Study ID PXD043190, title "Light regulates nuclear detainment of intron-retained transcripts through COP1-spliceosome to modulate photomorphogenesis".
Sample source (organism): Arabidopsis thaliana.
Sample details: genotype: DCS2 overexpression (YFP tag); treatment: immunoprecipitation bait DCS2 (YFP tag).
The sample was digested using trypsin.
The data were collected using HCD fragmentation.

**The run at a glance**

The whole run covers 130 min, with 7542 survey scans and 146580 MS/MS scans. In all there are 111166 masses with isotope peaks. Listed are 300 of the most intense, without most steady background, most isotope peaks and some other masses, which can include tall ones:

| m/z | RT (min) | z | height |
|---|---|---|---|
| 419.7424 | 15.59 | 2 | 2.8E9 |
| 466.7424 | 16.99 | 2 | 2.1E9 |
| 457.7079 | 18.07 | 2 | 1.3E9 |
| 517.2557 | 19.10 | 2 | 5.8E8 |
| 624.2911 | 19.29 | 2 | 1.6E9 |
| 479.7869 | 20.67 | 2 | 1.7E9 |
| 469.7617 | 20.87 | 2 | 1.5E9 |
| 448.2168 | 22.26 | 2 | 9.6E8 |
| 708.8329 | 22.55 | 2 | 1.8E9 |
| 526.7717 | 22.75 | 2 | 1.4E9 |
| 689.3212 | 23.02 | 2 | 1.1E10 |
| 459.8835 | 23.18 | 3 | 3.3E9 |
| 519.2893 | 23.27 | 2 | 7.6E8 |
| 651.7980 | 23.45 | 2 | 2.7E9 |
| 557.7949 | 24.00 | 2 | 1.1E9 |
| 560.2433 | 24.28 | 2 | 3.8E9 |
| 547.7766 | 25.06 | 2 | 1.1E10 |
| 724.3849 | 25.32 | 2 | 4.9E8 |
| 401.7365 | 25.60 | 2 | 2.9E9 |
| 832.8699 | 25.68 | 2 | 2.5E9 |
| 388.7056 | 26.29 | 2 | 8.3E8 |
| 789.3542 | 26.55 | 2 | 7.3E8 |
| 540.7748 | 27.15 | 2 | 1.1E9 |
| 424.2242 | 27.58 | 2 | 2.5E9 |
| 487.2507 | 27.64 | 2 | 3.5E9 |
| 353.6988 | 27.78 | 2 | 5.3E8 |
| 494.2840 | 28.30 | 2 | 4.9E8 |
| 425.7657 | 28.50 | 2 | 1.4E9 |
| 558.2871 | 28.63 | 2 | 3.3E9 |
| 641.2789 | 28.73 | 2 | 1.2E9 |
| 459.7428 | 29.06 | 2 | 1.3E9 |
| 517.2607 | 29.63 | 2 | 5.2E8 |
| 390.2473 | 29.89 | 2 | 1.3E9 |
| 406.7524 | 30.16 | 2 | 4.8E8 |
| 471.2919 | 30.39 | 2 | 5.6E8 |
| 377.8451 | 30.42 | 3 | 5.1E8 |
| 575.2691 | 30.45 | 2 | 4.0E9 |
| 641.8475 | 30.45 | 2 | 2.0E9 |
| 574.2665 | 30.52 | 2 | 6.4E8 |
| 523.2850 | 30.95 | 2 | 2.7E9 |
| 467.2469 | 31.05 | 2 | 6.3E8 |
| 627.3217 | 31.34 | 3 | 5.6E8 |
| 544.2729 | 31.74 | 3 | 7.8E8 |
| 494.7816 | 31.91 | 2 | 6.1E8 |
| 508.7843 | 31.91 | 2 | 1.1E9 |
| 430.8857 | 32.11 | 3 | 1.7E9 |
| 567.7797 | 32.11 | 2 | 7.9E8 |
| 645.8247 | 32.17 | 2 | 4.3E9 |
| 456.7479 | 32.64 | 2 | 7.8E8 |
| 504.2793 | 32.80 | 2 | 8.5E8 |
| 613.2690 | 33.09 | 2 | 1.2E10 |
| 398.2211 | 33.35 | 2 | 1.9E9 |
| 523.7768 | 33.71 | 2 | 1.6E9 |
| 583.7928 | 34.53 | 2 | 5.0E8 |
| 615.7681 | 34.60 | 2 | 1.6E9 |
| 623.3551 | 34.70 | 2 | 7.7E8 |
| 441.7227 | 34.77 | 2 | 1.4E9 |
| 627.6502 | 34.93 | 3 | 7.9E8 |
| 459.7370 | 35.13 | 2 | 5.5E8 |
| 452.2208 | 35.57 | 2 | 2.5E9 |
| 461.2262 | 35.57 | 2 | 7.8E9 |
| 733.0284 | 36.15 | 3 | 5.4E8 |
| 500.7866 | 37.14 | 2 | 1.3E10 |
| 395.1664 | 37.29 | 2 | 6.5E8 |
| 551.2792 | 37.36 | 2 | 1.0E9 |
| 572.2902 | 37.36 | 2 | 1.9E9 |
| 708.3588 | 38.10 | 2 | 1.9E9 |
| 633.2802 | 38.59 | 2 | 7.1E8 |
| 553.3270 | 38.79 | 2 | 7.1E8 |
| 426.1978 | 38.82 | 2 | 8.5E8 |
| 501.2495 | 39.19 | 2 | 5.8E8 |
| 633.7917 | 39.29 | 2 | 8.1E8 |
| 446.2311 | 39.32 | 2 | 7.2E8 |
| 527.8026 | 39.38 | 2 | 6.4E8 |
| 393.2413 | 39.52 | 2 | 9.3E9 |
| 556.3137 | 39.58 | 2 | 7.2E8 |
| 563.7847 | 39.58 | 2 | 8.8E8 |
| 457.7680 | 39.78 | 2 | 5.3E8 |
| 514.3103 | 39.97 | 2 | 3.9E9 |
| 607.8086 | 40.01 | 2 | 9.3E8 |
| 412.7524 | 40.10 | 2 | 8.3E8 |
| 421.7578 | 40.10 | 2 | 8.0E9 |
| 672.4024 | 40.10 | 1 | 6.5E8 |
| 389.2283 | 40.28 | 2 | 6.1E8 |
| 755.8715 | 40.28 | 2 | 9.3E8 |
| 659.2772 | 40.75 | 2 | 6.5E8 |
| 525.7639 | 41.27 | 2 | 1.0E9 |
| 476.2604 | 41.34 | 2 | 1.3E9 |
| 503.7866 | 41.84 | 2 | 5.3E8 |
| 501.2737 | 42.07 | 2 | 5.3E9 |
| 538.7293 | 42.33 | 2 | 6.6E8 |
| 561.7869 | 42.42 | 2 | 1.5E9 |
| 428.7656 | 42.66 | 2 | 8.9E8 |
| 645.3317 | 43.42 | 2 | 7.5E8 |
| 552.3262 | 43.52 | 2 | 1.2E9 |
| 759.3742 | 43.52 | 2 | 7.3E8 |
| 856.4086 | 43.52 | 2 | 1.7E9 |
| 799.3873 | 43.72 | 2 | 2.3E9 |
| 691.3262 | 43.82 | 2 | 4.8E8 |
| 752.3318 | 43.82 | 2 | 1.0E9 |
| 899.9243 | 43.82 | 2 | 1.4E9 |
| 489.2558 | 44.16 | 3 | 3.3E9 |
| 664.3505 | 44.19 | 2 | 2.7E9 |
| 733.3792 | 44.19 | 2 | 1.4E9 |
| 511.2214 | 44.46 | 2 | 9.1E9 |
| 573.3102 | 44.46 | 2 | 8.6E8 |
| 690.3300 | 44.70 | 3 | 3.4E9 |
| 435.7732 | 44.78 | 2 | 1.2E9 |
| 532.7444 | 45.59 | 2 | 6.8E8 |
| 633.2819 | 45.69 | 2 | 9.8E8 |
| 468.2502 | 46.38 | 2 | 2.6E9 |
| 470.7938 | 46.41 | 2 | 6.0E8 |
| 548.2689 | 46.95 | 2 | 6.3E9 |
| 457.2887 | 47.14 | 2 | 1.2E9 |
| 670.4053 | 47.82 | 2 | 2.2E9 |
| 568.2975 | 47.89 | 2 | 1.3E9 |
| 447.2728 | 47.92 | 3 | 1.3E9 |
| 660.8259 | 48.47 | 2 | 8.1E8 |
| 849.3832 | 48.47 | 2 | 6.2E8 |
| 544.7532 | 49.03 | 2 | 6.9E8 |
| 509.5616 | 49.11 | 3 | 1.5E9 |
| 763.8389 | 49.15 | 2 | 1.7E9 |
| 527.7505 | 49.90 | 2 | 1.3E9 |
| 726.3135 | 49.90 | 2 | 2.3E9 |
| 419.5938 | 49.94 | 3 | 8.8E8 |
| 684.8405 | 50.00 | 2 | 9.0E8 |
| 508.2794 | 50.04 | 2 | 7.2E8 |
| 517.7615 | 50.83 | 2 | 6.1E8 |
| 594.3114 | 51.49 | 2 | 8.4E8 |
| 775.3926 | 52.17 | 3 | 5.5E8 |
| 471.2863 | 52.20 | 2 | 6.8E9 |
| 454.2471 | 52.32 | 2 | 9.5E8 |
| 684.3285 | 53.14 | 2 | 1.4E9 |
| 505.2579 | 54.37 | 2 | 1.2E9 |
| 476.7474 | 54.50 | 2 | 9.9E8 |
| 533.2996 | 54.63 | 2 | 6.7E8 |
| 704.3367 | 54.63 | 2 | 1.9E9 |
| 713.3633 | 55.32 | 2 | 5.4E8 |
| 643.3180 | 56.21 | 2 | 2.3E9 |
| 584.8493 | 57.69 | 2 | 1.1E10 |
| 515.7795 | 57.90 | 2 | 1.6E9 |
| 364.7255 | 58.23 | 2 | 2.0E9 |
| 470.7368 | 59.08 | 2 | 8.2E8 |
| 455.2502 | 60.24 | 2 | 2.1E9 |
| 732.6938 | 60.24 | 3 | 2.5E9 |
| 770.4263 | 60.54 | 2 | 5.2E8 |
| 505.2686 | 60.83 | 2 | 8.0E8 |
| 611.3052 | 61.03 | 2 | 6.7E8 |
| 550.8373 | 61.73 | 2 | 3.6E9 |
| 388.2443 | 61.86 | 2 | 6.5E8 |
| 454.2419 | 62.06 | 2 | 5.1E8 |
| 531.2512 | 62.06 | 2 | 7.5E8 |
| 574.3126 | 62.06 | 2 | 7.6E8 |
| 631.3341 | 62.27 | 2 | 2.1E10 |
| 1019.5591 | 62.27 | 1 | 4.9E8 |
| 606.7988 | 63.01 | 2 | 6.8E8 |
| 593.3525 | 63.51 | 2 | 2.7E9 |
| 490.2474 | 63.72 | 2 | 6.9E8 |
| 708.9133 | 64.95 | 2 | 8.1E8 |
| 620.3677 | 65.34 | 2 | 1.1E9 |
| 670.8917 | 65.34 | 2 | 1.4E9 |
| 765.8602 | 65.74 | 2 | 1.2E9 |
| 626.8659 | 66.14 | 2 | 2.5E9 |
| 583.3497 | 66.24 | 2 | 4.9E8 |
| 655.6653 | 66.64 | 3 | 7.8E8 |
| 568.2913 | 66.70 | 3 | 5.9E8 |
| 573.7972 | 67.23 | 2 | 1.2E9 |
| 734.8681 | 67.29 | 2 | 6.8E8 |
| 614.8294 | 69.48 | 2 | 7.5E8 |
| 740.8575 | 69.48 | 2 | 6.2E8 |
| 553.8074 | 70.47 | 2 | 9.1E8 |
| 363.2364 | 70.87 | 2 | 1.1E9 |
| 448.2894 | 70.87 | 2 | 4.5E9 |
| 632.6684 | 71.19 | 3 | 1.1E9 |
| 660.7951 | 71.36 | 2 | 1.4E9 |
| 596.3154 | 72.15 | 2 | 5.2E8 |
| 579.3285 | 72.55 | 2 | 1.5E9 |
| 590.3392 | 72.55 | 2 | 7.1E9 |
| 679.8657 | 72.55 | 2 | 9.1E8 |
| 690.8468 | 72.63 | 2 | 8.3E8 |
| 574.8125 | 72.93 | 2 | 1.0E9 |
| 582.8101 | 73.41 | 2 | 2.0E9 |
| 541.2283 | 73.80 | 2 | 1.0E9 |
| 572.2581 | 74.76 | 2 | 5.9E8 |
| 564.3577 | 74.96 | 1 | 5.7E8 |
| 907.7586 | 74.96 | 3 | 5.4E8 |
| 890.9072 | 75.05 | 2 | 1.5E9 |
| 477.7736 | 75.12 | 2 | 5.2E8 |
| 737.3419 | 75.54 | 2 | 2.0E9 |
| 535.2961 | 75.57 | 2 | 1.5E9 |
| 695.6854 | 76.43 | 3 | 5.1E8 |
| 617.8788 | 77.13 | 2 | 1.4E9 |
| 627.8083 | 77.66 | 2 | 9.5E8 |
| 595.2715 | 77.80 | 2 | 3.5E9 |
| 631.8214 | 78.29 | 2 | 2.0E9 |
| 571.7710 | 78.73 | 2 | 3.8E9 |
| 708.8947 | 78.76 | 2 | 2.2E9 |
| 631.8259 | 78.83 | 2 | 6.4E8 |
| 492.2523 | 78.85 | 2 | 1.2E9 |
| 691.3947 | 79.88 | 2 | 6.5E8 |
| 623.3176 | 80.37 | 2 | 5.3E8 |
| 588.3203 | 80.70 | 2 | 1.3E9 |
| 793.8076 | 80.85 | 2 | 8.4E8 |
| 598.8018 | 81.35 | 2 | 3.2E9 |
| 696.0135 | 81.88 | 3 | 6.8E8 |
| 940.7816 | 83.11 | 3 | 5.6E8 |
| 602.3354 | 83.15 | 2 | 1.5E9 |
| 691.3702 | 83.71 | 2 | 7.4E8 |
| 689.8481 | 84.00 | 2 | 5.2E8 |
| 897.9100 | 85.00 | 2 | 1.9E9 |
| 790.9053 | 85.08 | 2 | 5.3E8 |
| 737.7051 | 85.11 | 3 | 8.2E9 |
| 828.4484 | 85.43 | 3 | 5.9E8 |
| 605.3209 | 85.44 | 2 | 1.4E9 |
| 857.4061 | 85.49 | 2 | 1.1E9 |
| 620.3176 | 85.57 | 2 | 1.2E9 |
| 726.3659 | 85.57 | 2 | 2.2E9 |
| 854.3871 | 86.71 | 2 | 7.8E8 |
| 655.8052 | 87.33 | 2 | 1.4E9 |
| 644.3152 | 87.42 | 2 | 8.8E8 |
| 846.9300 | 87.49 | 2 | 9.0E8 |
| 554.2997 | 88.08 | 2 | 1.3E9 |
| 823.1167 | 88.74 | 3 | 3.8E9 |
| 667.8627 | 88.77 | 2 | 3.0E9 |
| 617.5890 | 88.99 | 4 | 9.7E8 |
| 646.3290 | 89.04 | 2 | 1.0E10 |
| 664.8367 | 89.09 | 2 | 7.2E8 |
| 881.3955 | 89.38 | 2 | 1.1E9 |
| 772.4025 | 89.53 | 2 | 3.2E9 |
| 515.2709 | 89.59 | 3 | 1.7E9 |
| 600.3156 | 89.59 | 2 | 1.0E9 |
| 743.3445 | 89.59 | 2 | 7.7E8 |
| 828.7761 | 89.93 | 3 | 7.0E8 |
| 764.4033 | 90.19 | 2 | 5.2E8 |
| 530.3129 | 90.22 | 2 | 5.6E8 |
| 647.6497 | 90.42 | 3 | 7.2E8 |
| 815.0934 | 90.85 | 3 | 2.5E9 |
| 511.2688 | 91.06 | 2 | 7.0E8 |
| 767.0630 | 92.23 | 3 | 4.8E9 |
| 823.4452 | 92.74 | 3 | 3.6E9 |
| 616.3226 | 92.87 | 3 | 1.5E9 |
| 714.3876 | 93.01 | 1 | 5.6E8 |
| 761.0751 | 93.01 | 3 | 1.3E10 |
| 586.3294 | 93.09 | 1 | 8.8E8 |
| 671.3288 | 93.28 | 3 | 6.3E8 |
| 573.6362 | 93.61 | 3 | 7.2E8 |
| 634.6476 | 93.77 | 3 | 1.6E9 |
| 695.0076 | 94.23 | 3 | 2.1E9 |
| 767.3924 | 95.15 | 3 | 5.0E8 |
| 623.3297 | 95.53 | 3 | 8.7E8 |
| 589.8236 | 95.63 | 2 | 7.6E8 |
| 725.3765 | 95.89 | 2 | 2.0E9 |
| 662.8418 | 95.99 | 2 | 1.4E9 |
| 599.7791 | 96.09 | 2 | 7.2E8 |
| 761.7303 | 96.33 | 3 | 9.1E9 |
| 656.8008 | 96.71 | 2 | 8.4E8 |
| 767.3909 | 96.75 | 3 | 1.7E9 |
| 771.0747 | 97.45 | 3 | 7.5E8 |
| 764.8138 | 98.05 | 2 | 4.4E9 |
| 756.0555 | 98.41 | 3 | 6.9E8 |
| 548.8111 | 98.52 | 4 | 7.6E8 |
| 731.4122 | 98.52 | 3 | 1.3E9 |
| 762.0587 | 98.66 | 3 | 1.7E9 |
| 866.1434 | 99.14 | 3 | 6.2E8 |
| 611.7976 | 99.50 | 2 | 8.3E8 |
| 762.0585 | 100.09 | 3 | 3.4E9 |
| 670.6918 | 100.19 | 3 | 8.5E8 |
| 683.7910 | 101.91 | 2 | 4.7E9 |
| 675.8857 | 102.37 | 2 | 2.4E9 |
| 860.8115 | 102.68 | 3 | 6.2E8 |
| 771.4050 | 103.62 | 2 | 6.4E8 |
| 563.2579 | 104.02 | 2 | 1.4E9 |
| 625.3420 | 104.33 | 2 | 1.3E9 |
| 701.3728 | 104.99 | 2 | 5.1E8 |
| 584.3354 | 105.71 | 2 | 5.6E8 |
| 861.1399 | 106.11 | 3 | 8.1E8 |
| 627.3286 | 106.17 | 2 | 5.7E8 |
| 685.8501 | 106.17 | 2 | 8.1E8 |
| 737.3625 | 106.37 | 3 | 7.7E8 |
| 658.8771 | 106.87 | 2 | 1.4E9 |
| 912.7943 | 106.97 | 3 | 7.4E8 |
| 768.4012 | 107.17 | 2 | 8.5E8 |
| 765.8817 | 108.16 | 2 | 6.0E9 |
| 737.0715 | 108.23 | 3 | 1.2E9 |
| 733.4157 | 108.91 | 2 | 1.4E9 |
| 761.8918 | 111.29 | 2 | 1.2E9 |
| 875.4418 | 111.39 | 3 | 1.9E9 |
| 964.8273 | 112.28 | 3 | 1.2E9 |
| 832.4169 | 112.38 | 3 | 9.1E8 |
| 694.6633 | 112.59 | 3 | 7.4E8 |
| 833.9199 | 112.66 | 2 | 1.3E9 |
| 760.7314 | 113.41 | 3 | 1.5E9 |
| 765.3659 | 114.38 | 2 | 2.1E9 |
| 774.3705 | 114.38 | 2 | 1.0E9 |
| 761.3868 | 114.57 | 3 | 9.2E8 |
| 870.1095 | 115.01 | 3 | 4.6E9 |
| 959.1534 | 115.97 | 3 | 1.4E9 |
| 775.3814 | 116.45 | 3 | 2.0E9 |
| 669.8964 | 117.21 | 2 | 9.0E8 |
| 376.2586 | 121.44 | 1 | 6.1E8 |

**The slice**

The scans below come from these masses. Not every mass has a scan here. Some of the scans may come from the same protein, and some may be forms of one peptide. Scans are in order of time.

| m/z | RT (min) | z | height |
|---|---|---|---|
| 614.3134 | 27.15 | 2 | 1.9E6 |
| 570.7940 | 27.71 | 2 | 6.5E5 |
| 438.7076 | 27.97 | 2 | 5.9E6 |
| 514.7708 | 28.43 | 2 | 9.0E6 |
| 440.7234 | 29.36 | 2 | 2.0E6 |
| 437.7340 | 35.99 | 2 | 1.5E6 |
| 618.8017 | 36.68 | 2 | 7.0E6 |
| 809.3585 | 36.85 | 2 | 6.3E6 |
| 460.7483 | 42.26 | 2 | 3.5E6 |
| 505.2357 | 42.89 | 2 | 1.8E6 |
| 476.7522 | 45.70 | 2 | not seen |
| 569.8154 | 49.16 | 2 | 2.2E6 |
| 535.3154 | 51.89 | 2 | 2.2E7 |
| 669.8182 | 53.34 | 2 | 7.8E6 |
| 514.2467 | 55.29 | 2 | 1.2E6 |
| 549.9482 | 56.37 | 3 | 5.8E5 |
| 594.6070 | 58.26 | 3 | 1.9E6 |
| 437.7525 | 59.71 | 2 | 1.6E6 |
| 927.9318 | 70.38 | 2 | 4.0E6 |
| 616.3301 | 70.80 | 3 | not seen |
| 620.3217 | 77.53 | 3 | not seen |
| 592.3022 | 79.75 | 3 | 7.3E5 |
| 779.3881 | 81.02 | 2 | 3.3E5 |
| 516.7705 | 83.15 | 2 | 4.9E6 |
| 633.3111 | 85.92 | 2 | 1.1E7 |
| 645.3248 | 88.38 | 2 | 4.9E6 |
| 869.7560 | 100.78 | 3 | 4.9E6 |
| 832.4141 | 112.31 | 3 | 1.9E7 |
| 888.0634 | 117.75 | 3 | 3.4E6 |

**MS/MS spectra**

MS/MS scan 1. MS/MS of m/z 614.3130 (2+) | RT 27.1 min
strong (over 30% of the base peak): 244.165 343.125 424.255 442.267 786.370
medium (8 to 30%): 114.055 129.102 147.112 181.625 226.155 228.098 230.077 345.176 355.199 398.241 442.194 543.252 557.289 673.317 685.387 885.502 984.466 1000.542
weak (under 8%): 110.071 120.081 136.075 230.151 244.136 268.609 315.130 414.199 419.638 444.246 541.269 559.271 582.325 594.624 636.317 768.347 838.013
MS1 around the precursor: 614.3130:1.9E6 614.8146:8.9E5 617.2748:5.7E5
Peptide: (ac)-ANDVTKDPTPK
Posterior probability: 0.99
Runners-up: -
Source protein: Reticulon-like protein B13 (RTNLB13, O64837)
Fragment assignments: 114.06 b1 | 129.10 y1-H2O | 147.11 y1 | 226.16 y2-H2O | 228.10 b2 | 230.08 internal ND | 230.15 internal TK | 244.17 y2 | 315.13 a3 | 343.13 b3 | 345.18 internal TKD | 414.20 a4 | 424.26 y4-H2O | 442.19 b4 | 442.27 y4 | 444.25 internal DVTK | 541.27 b10^2 | 557.29 y5 | 685.39 y6 | 768.35 b7-H2O | 786.37 b7 | 885.50 y8 | 984.47 b9 | 1000.54 y9

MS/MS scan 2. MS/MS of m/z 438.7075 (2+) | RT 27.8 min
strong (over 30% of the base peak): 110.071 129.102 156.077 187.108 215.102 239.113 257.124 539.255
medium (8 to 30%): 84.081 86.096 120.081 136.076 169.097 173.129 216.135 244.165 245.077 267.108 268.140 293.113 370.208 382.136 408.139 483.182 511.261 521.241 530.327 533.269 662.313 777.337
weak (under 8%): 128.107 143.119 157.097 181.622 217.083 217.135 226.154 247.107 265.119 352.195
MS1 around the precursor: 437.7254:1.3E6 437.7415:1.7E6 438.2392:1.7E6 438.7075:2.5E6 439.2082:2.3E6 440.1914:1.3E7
Peptide: VDEYITH
Posterior probability: 0.99
Runners-up: -
Source protein: Alcohol dehydrogenase class-3 (ADH2, Q96533)
Fragment assignments: 86.10 immonium L/I | 110.07 immonium H | 136.08 immonium Y | 156.08 y1 | 187.11 a2 | 215.10 b2 | 217.08 internal DE-CO | 239.11 y2-H2O | 245.08 internal DE | 257.12 y2 | 265.12 internal EY-CO | 293.11 internal EY | 352.20 y3-H2O | 370.21 y3 | 408.14 internal DEY | 533.27 y4 | 662.31 y5 | 777.34 y6

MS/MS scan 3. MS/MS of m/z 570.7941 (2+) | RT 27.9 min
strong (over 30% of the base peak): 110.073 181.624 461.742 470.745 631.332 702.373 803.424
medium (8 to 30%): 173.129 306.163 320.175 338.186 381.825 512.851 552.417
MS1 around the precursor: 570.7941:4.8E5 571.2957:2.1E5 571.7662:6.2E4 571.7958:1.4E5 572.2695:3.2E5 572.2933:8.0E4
Peptide: SIHTAPVEMR
Posterior probability: 0.99
Runners-up: -
Source protein: Glutamyl-tRNA reductase 1, chloroplastic (HEMA1, P42804) (or a close relative)
Fragment assignments: 110.07 immonium H | 173.13 a2 | 306.16 y2 | 320.18 b3-H2O | 338.19 b3 | 461.74 y8-H2O^2 | 470.75 y8^2 | 631.33 y5 | 702.37 y6 | 803.42 y7

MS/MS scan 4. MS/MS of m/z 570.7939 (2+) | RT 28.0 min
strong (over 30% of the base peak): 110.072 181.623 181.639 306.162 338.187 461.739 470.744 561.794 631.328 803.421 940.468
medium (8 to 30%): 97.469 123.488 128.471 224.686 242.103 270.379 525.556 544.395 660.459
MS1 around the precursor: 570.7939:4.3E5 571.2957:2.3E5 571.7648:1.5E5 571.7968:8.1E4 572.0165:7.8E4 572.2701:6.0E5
The same precursor as scan 3 and at about the same time. Shared peaks include scan 3's b3, y2, y5, y7 and y8^2.
Peptide: SIHTAPVEMR
Posterior probability: 0.80
Runners-up: -
Source protein: Glutamyl-tRNA reductase 1, chloroplastic (HEMA1, P42804) (or a close relative), if the peptide is right
Fragment assignments: 110.07 immonium H | 306.16 y2 | 338.19 b3 | 461.74 y8-H2O^2 | 470.74 y8^2 | 561.79 precursor-H2O^2 | 631.33 y5 | 803.42 y7 | 940.47 y8

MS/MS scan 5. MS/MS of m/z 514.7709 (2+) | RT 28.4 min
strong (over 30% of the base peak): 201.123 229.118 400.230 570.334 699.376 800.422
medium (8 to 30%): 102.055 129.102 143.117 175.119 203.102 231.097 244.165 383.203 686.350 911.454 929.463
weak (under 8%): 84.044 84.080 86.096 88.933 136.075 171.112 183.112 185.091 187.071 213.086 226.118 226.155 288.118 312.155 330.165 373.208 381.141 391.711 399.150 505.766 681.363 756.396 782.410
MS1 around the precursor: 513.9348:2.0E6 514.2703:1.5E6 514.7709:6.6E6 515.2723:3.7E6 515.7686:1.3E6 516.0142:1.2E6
Peptide: VETEGLPQR
Posterior probability: 0.99
Runners-up: -
Source protein: Sucrase/ferredoxin-like family protein (At3g27570, F4IWK4)
Fragment assignments: 84.04 immonium E-H2O | 86.10 immonium L/I | 102.06 immonium E | 143.12 internal GL-CO | 171.11 internal GL | 175.12 y1 | 187.07 internal EG | 201.12 a2 | 203.10 internal ET-CO | 213.09 internal ET-H2O | 226.12 internal PQ | 229.12 b2 | 231.10 internal ET | 288.12 internal TEG | 312.16 b3-H2O | 330.17 b3 | 383.20 y3-NH3 | 391.71 y7-H2O^2 | 400.23 y3 | 505.77 precursor-H2O^2 | 570.33 y5 | 681.36 y6-H2O | 699.38 y6 | 782.41 y7-H2O | 800.42 y7 | 911.45 y8-H2O | 929.46 y8

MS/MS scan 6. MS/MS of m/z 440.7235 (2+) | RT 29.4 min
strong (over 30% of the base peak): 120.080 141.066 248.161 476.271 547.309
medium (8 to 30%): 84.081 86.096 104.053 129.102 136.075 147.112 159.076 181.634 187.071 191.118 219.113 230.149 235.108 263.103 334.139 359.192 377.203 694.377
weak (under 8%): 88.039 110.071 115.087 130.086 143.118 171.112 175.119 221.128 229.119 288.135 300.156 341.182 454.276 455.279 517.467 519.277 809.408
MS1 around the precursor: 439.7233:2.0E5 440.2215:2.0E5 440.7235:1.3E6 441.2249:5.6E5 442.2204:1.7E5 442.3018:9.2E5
Peptide: ADFAVETK
Posterior probability: 0.99
Runners-up: -
Source protein: Sucrase/ferredoxin-like family protein (At3g27570, F4IWK4)
Fragment assignments: 84.08 immonium K-NH3 | 88.04 immonium D | 120.08 immonium F | 129.10 y1-H2O | 130.09 y1-NH3 | 143.12 internal AV-CO | 147.11 y1 | 159.08 a2 | 171.11 internal AV | 187.07 b2 | 191.12 internal FA-CO | 219.11 internal FA | 229.12 internal VE | 230.15 y2-H2O | 235.11 internal DF-CO | 248.16 y2 | 263.10 internal DF | 300.16 internal AVE | 334.14 b3 | 359.19 y3-H2O | 377.20 y3 | 476.27 y4 | 547.31 y5 | 694.38 y6 | 809.41 y7

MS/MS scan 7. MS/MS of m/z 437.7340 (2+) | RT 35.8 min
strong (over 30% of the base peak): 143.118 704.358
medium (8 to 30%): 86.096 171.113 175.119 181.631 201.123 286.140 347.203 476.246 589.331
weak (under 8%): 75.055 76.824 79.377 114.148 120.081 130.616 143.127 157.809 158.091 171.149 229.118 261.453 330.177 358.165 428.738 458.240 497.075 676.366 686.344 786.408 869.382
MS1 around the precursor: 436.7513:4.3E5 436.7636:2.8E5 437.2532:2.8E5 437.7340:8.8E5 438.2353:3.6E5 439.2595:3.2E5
Peptide: GIDLETAR
Posterior probability: 0.99
Runners-up: -
Source protein: Protein ABCI7, chloroplastic (ABCI7, Q9LQK7)
Fragment assignments: 86.10 immonium L/I | 143.12 a2 | 158.09 y1-NH3 | 171.11 b2 | 175.12 y1 | 201.12 internal ID-CO | 229.12 internal ID | 286.14 b3 | 330.18 y3-NH3 | 347.20 y3 | 458.24 y4-H2O | 476.25 y4 | 589.33 y5 | 686.34 y6-H2O | 704.36 y6

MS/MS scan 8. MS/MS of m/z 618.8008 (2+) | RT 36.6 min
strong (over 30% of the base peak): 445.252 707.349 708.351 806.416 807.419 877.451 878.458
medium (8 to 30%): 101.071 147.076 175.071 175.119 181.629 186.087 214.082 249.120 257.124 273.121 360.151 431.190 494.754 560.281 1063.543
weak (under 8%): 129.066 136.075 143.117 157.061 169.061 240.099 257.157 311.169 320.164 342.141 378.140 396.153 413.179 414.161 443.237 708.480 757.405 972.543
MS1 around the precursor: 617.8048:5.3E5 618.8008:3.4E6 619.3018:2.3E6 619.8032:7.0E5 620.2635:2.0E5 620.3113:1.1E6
Peptide: SSGQAVFDGNVR
Posterior probability: 0.99
Runners-up: -
Source protein: Protein ABCI7, chloroplastic (ABCI7, Q9LQK7)
Fragment assignments: 101.07 immonium Q | 147.08 a2 | 157.06 b2-H2O | 175.07 b2 | 175.12 y1 | 186.09 internal GQ | 214.08 b3-H2O | 257.12 internal GQA | 257.16 y2-NH3 | 273.12 internal SGQ | 342.14 b4-H2O | 360.15 b4 | 413.18 b5-H2O | 414.16 b5-NH3 | 431.19 b5 | 445.25 y4 | 560.28 y5 | 707.35 y6 | 806.42 y7 | 877.45 y8

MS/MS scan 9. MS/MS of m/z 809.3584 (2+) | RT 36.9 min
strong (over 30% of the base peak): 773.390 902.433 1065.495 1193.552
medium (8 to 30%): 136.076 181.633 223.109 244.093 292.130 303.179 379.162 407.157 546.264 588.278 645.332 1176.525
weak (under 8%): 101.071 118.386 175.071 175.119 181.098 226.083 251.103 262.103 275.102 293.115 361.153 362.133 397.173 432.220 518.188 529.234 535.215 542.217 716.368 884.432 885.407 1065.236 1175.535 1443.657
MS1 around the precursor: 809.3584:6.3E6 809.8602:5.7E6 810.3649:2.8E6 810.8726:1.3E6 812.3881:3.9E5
Peptide: SSSYQYEGAVNEGAR
Posterior probability: 0.99
Runners-up: -
Source protein: Beta-glucosidase 26, peroxisomal (BGLU26, O64883)
Fragment assignments: 101.07 immonium Q | 136.08 immonium Y | 175.07 b2 | 175.12 y1 | 223.11 internal SY-CO | 244.09 b3-H2O | 251.10 internal SY | 262.10 b3 | 275.10 internal YE-H2O | 292.13 internal YQ | 293.12 internal YE | 303.18 y3 | 361.15 internal SYQ-H2O | 379.16 internal SYQ | 407.16 b4-H2O | 432.22 y4 | 529.23 y5-NH3 | 535.22 b5-H2O | 546.26 y5 | 588.28 y11-H2O^2 | 645.33 y6 | 716.37 y7 | 773.39 y8 | 885.41 y9-NH3 | 902.43 y9 | 1065.50 y10 | 1175.54 y11-H2O | 1176.53 y11-NH3 | 1193.55 y11 | 1443.66 y13

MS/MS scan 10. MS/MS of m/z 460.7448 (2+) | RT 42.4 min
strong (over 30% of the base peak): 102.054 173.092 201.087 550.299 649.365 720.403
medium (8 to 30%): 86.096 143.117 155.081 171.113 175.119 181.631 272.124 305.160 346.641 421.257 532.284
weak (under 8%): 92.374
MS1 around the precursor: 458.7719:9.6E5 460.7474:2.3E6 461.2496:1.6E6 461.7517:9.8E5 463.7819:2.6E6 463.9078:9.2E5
Peptide: AEAVEVFR
Posterior probability: 0.99
Runners-up: -
Source protein: Beta-glucosidase 26, peroxisomal (BGLU26, O64883) (or a close relative)
Fragment assignments: 102.05 immonium E | 143.12 internal AV-CO | 171.11 internal AV | 173.09 a2 | 175.12 y1 | 201.09 b2 | 272.12 b3 | 305.16 y2-NH3 | 421.26 y3 | 532.28 y4-H2O | 550.30 y4 | 649.37 y5 | 720.40 y6

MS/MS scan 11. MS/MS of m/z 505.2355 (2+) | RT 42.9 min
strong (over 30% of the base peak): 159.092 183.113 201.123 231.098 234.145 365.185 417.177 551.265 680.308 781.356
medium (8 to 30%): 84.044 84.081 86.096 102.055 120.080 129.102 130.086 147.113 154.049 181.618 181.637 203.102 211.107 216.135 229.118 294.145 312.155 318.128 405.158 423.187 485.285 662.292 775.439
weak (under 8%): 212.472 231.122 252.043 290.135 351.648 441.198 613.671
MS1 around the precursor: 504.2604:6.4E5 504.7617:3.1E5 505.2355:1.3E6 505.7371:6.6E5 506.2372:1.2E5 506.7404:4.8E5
Peptide: EVTEWMSK
Posterior probability: 0.99
Runners-up: -
Source protein: Glutamyl-tRNA reductase 1, chloroplastic (HEMA1, P42804) (or a close relative)
Fragment assignments: 84.04 immonium E-H2O | 84.08 immonium K-NH3 | 102.06 a1 | 129.10 y1-H2O | 130.09 y1-NH3 | 147.11 y1 | 159.09 immonium W | 201.12 a2 | 203.10 internal TE-CO | 211.11 b2-H2O | 216.14 y2-H2O | 229.12 b2 | 231.10 internal TE | 234.15 y2 | 290.14 internal WM-CO | 312.16 b3-H2O | 318.13 internal WM | 365.19 y3 | 405.16 internal WMS | 417.18 internal TEW | 441.20 b4-H2O | 551.27 y4 | 662.29 y5-H2O | 680.31 y5 | 781.36 y6

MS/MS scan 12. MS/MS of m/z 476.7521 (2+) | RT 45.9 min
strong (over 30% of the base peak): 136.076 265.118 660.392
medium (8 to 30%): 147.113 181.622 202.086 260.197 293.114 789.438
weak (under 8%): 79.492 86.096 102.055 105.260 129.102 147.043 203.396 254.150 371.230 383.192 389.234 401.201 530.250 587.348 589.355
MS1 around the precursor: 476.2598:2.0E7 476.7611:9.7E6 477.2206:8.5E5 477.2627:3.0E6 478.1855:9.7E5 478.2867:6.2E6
Peptide: YEASLELK
Posterior probability: 0.99
Runners-up: -
Source protein: D-alanine-D-alanine ligase family (At3g08840, A0A1I9LPE3)
Fragment assignments: 86.10 immonium L/I | 102.06 immonium E | 129.10 y1-H2O | 136.08 immonium Y | 147.11 y1 | 260.20 y2 | 265.12 a2 | 293.11 b2 | 371.23 y3-H2O | 401.20 internal EASL | 589.36 y5 | 660.39 y6 | 789.44 y7

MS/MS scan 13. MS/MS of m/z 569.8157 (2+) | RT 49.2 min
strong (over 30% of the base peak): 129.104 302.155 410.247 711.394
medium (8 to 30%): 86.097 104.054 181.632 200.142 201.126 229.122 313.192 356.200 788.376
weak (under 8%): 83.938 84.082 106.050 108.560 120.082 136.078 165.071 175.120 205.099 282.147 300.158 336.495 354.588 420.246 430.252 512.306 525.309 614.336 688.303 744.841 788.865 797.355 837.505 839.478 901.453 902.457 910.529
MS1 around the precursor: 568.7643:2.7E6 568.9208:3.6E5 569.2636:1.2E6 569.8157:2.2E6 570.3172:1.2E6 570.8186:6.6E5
Peptide: DLAKPPSKPW
Posterior probability: 0.99
Runners-up: -
Source protein: 24-methylenesterol C-methyltransferase 3 (SMT3, Q94JS4)
Fragment assignments: 84.08 immonium K-NH3 | 86.10 immonium L/I | 200.14 internal AK | 201.13 a2 | 205.10 y1 | 229.12 b2 | 282.15 b3-H2O | 300.16 b3 | 302.16 y2 | 313.19 internal PSK | 356.20 y6^2 | 410.25 b4-H2O | 420.25 y7^2 | 430.25 y3 | 512.31 y9^2 | 525.31 b5 | 614.34 y5 | 711.39 y6 | 837.51 b8 | 839.48 y7 | 910.53 y8

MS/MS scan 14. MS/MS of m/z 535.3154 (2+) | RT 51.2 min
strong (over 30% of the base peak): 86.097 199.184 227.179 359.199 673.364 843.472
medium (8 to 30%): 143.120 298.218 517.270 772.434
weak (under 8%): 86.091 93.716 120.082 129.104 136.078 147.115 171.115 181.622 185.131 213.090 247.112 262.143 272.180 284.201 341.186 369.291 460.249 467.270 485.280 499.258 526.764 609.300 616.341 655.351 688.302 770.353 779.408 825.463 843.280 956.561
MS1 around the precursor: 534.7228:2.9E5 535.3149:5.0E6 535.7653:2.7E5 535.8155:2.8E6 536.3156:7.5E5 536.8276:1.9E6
Peptide: LIAVGVGTPDK
Posterior probability: 0.99
Runners-up: -
Source protein: Thioredoxin superfamily protein (At5g65840, Q8L5Y8)
Fragment assignments: 86.10 immonium L/I | 129.10 y1-H2O | 143.12 internal AV-CO | 147.12 y1 | 171.12 internal AV | 185.13 internal IA | 199.18 a2 | 213.09 internal PD | 227.18 b2 | 262.14 y2 | 284.20 internal IAV | 298.22 b3 | 341.19 y3-H2O | 359.20 y3 | 460.25 y4 | 499.26 y5-H2O | 517.27 y5 | 616.34 y6 | 655.35 y7-H2O | 673.36 y7 | 772.43 y8 | 825.46 y9-H2O | 843.47 y9 | 956.56 y10

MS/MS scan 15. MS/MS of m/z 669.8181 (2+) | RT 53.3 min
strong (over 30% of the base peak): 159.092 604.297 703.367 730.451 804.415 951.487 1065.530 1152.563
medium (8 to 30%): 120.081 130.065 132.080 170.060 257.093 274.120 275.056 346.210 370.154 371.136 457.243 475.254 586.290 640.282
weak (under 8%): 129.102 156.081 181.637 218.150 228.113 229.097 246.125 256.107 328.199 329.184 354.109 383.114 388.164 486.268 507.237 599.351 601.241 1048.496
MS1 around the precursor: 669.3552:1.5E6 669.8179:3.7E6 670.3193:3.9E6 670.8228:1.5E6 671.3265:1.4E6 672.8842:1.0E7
Peptide: WSNFTVEEQAK
Posterior probability: 0.99
Runners-up: -
Source protein: Trifunctional UDP-glucose 4,6-dehydratase/UDP-4-keto-6-deoxy-D-glucose 3,5-epimerase/UDP-4-keto-L-rhamnose-reductase RHM2 (RHM2, Q9LPG6)
Fragment assignments: 120.08 immonium F | 129.10 y1-H2O | 159.09 immonium W | 218.15 y2 | 246.13 a2 | 256.11 b2-H2O | 274.12 b2 | 328.20 y3-H2O | 329.18 y3-NH3 | 346.21 y3 | 370.15 b3-H2O | 371.14 b3-NH3 | 388.16 b3 | 457.24 y4-H2O | 475.25 y4 | 586.29 y5-H2O | 604.30 y5 | 703.37 y6 | 804.42 y7 | 951.49 y8 | 1048.50 y9-NH3 | 1065.53 y9 | 1152.56 y10

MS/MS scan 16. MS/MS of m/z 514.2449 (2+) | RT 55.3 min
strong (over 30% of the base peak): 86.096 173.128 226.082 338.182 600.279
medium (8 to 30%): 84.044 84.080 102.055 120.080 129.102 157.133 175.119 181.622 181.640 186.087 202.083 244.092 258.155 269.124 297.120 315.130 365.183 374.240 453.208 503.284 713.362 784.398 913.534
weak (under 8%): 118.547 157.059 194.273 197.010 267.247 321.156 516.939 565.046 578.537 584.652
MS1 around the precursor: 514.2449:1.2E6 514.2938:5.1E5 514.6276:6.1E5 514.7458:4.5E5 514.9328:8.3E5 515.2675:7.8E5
Peptide: ENAIFDYR
Posterior probability: 0.99
Runners-up: -
Source protein: D-alanine-D-alanine ligase family (At3g08840, A0A1I9LPE3)
Fragment assignments: 84.04 immonium E-H2O | 86.10 immonium L/I | 102.06 a1 | 120.08 immonium F | 175.12 y1 | 186.09 internal NA | 226.08 b2-H2O | 244.09 b2 | 297.12 b3-H2O | 315.13 b3 | 321.16 y2-NH3 | 338.18 y2 | 453.21 y3 | 600.28 y4 | 713.36 y5 | 784.40 y6

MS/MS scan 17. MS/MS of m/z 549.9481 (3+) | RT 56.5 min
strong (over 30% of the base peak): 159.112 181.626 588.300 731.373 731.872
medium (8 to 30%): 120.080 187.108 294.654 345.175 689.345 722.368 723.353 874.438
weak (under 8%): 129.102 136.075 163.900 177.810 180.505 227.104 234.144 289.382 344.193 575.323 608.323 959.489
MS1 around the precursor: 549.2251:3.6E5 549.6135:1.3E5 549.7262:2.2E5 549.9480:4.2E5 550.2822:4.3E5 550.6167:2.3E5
Peptide: SVGDRLPSFTPEQSK
Posterior probability: 0.90
Runners-up: -
Source protein: Beta-glucosidase 26, peroxisomal (BGLU26, O64883)
Fragment assignments: 120.08 immonium F | 129.10 y1-H2O | 159.11 a2 | 187.11 b2 | 227.10 internal PE | 234.14 y2 | 294.65 y5^2 | 344.19 y3-H2O | 345.18 y6^2 | 588.30 y5 | 689.35 y6 | 722.37 y13-H2O^2 | 731.37 y13^2 | 731.87 y13^2 isotope | 959.49 b9

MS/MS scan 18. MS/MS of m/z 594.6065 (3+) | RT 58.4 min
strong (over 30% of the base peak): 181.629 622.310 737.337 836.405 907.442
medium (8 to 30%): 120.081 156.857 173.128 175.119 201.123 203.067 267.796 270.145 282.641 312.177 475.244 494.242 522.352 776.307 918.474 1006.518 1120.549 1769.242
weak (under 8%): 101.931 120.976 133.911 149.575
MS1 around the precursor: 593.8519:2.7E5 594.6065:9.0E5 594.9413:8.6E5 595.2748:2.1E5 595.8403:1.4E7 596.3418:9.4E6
Peptide: ISDSSDGNVAVDFYHR
Posterior probability: 0.99
Runners-up: -
Source protein: Beta-glucosidase 26, peroxisomal (BGLU26, O64883)
Fragment assignments: 120.08 immonium F | 173.13 a2 | 175.12 y1 | 201.12 b2 | 203.07 internal SD | 312.18 y2 | 475.24 y3 | 622.31 y4 | 737.34 y5 | 776.31 b8 | 836.41 y6 | 907.44 y7 | 1006.52 y8 | 1120.55 y9

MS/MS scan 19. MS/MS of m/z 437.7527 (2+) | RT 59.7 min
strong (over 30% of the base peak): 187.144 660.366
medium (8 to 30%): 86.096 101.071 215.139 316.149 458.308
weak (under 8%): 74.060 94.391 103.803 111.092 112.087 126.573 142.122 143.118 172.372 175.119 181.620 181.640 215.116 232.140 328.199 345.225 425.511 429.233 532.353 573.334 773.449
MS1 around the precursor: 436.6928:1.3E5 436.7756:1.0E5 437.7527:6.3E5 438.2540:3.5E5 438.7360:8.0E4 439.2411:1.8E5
Peptide: TISDLLGR
Posterior probability: 0.99
Runners-up: -
Source protein: Conserved oligomeric Golgi complex subunit 6 (COG6, Q6NMI3)
Fragment assignments: 74.06 a1 | 86.10 immonium L/I | 112.09 immonium R-NH3 | 175.12 y1 | 187.14 a2 | 215.12 y2-NH3 | 215.14 b2 | 232.14 y2 | 316.15 internal ISD | 328.20 y3-NH3 | 345.23 y3 | 429.23 internal ISDL | 458.31 y4 | 573.33 y5 | 660.37 y6 | 773.45 y7

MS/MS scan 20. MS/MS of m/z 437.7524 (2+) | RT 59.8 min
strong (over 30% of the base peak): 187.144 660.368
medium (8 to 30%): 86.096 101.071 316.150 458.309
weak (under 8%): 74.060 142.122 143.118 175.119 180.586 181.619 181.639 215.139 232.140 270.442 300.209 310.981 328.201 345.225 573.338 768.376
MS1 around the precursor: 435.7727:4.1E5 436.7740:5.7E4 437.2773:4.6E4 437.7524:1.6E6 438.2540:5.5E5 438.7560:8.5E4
The same precursor as scan 19 and at about the same time. Recurring here: scan 19's b2, y1, y2, y3, y4, y5 and y6.
Peptide: TISDLLGR
Posterior probability: 0.99
Runners-up: -
Source protein: Conserved oligomeric Golgi complex subunit 6 (COG6, Q6NMI3)
Fragment assignments: 74.06 a1 | 86.10 immonium L/I | 175.12 y1 | 187.14 a2 | 215.14 b2 | 232.14 y2 | 316.15 internal ISD | 328.20 y3-NH3 | 345.23 y3 | 458.31 y4 | 573.34 y5 | 660.37 y6

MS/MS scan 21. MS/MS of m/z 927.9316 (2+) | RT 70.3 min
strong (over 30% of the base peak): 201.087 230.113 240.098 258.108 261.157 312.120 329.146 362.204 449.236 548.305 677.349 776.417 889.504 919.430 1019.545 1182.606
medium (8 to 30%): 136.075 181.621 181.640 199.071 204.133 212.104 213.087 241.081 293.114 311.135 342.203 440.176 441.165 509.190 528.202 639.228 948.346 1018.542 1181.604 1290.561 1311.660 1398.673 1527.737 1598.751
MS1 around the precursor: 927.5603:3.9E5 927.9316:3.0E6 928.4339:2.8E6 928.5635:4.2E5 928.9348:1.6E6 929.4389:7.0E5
Peptide: QEAESEYELVEVSTGGK
Posterior probability: 0.99
Runners-up: -
Source protein: Protein ABCI7, chloroplastic (ABCI7, Q9LQK7)
Fragment assignments: 136.08 immonium Y | 201.09 internal EA | 204.13 y2 | 230.11 a2 | 240.10 b2-H2O | 241.08 b2-NH3 | 258.11 b2 | 261.16 y3 | 293.11 internal EY | 311.14 b3-H2O | 312.12 b3-NH3 | 329.15 b3 | 342.20 internal ELV | 362.20 y4 | 440.18 b4-H2O | 441.17 b4-NH3 | 449.24 y5 | 509.19 internal ESEY | 548.31 y6 | 677.35 y7 | 776.42 y8 | 889.50 y9 | 919.43 precursor-NH3^2 | 1018.54 y10 | 1181.60 y11

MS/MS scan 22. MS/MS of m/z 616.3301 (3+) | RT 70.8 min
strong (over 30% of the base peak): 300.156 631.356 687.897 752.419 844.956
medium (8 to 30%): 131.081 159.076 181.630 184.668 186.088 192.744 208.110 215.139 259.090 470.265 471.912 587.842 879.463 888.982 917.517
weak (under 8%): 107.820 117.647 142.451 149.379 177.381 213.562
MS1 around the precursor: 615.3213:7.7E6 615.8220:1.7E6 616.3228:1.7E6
Peptide: ASGQEISTRPFQLVTGR
Posterior probability: 0.90
Runners-up: -
Source protein: Alcohol dehydrogenase class-3 (ADH2, Q96533)
Fragment assignments: 131.08 a2 | 159.08 b2 | 186.09 internal GQ | 587.84 y10^2 | 631.36 y11^2 | 687.90 y12^2 | 752.42 y13^2 | 844.96 y15^2 | 879.46 y16-H2O^2 | 917.52 y8

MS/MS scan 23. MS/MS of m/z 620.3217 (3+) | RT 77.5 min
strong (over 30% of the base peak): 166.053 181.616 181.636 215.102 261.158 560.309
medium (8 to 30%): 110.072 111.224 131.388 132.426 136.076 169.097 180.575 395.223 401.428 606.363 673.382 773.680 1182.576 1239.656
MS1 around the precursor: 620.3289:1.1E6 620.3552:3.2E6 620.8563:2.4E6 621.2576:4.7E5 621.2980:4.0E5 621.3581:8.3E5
Peptide: VDEYITHNLTLGEINK
Posterior probability: 0.90
Runners-up: -
Source protein: Alcohol dehydrogenase class-3 (ADH2, Q96533)
Fragment assignments: 110.07 immonium H | 136.08 immonium Y | 215.10 b2 | 261.16 y2 | 560.31 y5 | 673.38 y6 | 1239.66 y11

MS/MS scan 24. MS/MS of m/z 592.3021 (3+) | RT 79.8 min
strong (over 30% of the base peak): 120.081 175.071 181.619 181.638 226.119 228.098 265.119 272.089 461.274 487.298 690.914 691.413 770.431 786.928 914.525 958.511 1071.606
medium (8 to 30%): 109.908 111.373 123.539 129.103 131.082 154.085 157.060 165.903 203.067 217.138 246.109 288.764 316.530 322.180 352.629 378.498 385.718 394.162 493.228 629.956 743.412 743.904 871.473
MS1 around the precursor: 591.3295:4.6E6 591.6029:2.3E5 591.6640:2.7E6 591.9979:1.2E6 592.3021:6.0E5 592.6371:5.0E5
Peptide: DSSAETLLSTPWPSRK
Posterior probability: 0.90
Runners-up: -
Source protein: Protein ABCI7, chloroplastic (ABCI7, Q9LQK7)
Fragment assignments: 129.10 y1-H2O | 175.07 a2 | 203.07 b2 | 228.10 internal SSA-H2O | 246.11 internal SSA | 272.09 b3-H2O | 385.72 y6^2 | 487.30 y4 | 743.41 y13^2 | 770.43 y6 | 786.93 y14^2 | 871.47 y7 | 958.51 y8 | 1071.61 y9

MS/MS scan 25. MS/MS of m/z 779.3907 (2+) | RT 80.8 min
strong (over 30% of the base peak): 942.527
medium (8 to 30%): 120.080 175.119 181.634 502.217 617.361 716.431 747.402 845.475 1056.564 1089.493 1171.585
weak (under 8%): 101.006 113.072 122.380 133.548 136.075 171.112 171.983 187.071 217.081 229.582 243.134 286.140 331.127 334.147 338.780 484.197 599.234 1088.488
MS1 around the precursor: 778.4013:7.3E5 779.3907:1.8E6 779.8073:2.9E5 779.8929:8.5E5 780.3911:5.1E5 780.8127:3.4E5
Peptide: LGDTDNPEVSELLR
Posterior probability: 0.99
Runners-up: -
Source protein: Conserved oligomeric Golgi complex subunit 6 (COG6, Q6NMI3)
Fragment assignments: 171.11 b2 | 175.12 y1 | 217.08 internal DT | 243.13 internal EL | 286.14 b3 | 331.13 internal TDN | 484.20 b5-H2O | 502.22 b5 | 599.23 b6-NH3 | 617.36 y5 | 716.43 y6 | 845.48 y7 | 942.53 y8 | 1056.56 y9 | 1171.59 y10

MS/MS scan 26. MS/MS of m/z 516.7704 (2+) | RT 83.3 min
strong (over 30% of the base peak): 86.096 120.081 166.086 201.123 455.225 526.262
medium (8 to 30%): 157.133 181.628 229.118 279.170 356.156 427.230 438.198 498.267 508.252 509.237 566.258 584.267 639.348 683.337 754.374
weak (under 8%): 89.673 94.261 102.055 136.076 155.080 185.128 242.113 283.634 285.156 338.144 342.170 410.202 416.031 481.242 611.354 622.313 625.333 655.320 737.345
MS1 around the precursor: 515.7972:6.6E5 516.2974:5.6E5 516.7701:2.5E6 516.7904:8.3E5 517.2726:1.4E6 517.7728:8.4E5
Peptide: VEPGSNVAIF
Posterior probability: 0.99
Runners-up: -
Source protein: Alcohol dehydrogenase class-3 (ADH2, Q96533)
Fragment assignments: 86.10 immonium L/I | 102.06 immonium E | 120.08 immonium F | 155.08 internal PG | 157.13 internal AI-CO | 166.09 y1 | 185.13 internal AI | 201.12 a2 | 229.12 b2 | 242.11 internal PGS | 279.17 y2 | 285.16 internal NVA | 356.16 internal PGSN | 455.23 internal PGSNV | 526.26 internal PGSNVA | 566.26 b6-H2O | 584.27 b6 | 683.34 b7 | 737.35 b8-NH3 | 754.37 b8

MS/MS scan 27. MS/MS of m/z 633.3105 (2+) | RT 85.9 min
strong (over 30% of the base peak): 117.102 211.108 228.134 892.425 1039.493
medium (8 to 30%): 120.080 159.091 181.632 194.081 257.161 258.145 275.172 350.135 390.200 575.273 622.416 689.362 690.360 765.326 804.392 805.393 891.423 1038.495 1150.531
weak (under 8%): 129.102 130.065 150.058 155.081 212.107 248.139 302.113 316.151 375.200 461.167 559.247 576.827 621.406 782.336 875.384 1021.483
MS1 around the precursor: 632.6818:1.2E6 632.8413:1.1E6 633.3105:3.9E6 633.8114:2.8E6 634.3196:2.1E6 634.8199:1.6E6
Peptide: VQFSDLWDQK
Posterior probability: 0.99
Runners-up: -
Source protein: Thioredoxin superfamily protein (At5g65840, Q8L5Y8)
Fragment assignments: 120.08 immonium F | 129.10 y1-H2O | 159.09 immonium W | 211.11 b2-NH3 | 228.13 b2 | 257.16 y2-H2O | 258.15 y2-NH3 | 275.17 y2 | 302.11 internal WD | 316.15 internal SDL | 350.14 internal FSD | 375.20 b3 | 390.20 y3 | 559.25 b5-H2O | 575.27 y9-NH3^2 | 689.36 y5 | 804.39 y6 | 891.42 y7 | 1038.50 y8

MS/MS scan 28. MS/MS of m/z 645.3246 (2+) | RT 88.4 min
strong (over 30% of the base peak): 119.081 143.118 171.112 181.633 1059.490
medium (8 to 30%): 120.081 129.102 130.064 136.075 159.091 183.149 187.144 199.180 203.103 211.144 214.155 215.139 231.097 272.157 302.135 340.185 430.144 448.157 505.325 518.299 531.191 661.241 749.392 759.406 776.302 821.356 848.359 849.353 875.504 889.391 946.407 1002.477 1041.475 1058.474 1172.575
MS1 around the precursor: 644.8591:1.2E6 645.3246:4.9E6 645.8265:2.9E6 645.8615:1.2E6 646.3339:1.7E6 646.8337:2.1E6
Peptide: unassigned

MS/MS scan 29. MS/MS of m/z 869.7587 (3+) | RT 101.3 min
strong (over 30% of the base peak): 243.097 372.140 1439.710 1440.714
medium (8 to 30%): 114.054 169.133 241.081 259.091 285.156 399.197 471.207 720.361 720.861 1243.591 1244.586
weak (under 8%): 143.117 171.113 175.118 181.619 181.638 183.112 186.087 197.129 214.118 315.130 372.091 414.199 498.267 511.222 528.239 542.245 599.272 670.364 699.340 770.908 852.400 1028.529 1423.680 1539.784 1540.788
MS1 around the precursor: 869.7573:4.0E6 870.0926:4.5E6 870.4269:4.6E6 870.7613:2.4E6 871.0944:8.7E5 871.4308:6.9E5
Peptide: (ac)-AEEVAENVNAVPVSEDELYGFKR
Posterior probability: 0.90
Runners-up: -
Source protein: Sucrase/ferredoxin-like family protein (At3g27570, F4IWK4)
Fragment assignments: 114.05 b1 | 143.12 internal VA-CO | 169.13 internal VP-CO | 171.11 internal VA | 175.12 y1 | 186.09 internal NA | 197.13 internal VP | 214.12 internal NV | 241.08 internal EE-H2O | 243.10 b2 | 259.09 internal EE | 285.16 internal VNA | 315.13 internal AEN | 372.14 b3 | 399.20 internal NVNA | 414.20 internal VAEN | 471.21 b4 | 542.25 b5 | 670.36 y5 | 720.36 y12^2 | 1243.59 y10 | 1244.59 y10 isotope | 1439.71 y12

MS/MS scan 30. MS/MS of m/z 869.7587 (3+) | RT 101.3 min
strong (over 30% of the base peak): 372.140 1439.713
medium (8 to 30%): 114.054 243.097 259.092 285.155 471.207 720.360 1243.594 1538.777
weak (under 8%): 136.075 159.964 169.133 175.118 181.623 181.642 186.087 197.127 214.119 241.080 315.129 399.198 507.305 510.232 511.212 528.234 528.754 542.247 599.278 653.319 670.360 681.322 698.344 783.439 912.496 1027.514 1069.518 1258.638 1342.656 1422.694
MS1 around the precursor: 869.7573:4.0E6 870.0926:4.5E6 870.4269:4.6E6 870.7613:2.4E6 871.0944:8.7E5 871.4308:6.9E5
The same precursor as scan 29 and at about the same time. Shared peaks include that scan's b3, b4, b5, y1, y5, y10, y12 and y12^2.
Peptide: (ac)-AEEVAENVNAVPVSEDELYGFKR
Posterior probability: 0.99
Runners-up: -
Source protein: Sucrase/ferredoxin-like family protein (At3g27570, F4IWK4)
Fragment assignments: 114.05 b1 | 136.08 immonium Y | 169.13 internal VP-CO | 175.12 y1 | 186.09 internal NA | 197.13 internal VP | 214.12 internal NV | 241.08 internal EE-H2O | 243.10 b2 | 259.09 internal EE | 285.16 internal VNA | 315.13 internal AEN | 372.14 b3 | 399.20 internal NVNA | 471.21 b4 | 507.31 y4 | 542.25 b5 | 670.36 y5 | 720.36 y12^2 | 783.44 y6 | 912.50 y7 | 1027.51 y8 | 1243.59 y10 | 1342.66 y11 | 1422.69 y12-NH3 | 1439.71 y12 | 1538.78 y13

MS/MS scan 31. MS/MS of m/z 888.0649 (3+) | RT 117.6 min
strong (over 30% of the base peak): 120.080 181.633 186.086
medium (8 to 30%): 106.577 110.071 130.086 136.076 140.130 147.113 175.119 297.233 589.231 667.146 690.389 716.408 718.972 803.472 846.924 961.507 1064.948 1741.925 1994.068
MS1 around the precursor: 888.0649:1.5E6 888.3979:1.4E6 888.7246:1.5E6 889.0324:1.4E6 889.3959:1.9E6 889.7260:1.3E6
Peptide: unidentified

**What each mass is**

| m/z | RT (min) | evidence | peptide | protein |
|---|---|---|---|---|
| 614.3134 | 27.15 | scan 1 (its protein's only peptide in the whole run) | (ac)-ANDVTKDPTPK | RTNLB13 (rests on one peptide) |
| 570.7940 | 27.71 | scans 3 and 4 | SIHTAPVEMR | HEMA1 (or a close relative) |
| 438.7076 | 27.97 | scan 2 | VDEYITH | ADH2 |
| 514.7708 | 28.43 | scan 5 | VETEGLPQR | Sucrase/ferredoxin-like family protein (F4IWK4) |
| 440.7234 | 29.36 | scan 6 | ADFAVETK | Sucrase/ferredoxin-like family protein (F4IWK4) |
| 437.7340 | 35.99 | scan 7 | GIDLETAR | ABCI7 |
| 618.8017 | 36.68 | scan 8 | SSGQAVFDGNVR | ABCI7 |
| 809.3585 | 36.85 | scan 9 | SSSYQYEGAVNEGAR | BGLU26 |
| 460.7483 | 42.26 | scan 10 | AEAVEVFR | BGLU26 (or a close relative) |
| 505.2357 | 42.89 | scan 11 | EVTEWMSK | HEMA1 (or a close relative) |
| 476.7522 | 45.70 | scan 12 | YEASLELK | D-alanine-D-alanine ligase family (A0A1I9LPE3) |
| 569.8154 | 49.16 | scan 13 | DLAKPPSKPW | SMT3 |
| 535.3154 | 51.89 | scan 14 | LIAVGVGTPDK | Thioredoxin superfamily protein (Q8L5Y8) |
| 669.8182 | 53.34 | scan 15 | WSNFTVEEQAK | RHM2 |
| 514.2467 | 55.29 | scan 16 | ENAIFDYR | D-alanine-D-alanine ligase family (A0A1I9LPE3) |
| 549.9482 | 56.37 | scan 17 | SVGDRLPSFTPEQSK | BGLU26 |
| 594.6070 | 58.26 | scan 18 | ISDSSDGNVAVDFYHR | BGLU26 |
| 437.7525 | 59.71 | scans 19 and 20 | TISDLLGR | COG6 |
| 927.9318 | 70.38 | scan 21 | QEAESEYELVEVSTGGK | ABCI7 |
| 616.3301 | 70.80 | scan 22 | ASGQEISTRPFQLVTGR | ADH2 |
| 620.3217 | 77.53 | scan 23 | VDEYITHNLTLGEINK | ADH2 |
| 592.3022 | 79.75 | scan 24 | DSSAETLLSTPWPSRK | ABCI7 |
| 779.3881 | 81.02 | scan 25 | LGDTDNPEVSELLR | COG6 |
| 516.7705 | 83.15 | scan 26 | VEPGSNVAIF | ADH2 |
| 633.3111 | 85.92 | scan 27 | VQFSDLWDQK | Thioredoxin superfamily protein (Q8L5Y8) |
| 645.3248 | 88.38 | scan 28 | not assigned | - |
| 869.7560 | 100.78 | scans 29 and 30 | (ac)-AEEVAENVNAVPVSEDELYGFKR | Sucrase/ferredoxin-like family protein (F4IWK4) |
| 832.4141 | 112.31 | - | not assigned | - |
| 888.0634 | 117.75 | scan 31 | not assigned | - |

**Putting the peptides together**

- Scans 2, 22, 23 and 26: 4 peptides of Alcohol dehydrogenase class-3 (ADH2, Q96533). These scans cover residues 192-201, 299-315 and 345-360 of its 379 residues.
- Scans 3 and 11: 2 peptides of Glutamyl-tRNA reductase 1, chloroplastic (HEMA1, P42804). These scans cover residues 103-112 and 162-169 of its 543 residues. Each could also come from a close relative. Scan 4 may belong here too.
- Scans 5, 6, 29 and 30: 3 peptides of Sucrase/ferredoxin-like family protein (At3g27570, F4IWK4). These scans cover residues 41-63, 96-104 and 114-121 of its 379 residues.
- Scans 7, 8, 21 and 24: 4 peptides of Protein ABCI7, chloroplastic (ABCI7, Q9LQK7). These scans cover residues 72-87, 291-307, 364-375 and 436-443 of its 475 residues.
- Scans 9, 10, 17 and 18: 4 peptides of Beta-glucosidase 26, peroxisomal (BGLU26, O64883). These scans cover residues 29-43, 59-74, 231-238 and 298-312 of its 560 residues. 1 of the peptides could also come from a close relative.
- Scans 12 and 16: 2 peptides of D-alanine-D-alanine ligase family (At3g08840, A0A1I9LPE3). These scans cover residues 207-214 and 337-344 of its 949 residues.
- Scans 14 and 27: 2 peptides of Thioredoxin superfamily protein (At5g65840, Q8L5Y8). These scans cover residues 105-114 and 152-162 of its 275 residues.
- Scans 19, 20 and 25: 2 peptides of Conserved oligomeric Golgi complex subunit 6 (COG6, Q6NMI3). These scans cover residues 209-222 and 375-382 of its 680 residues.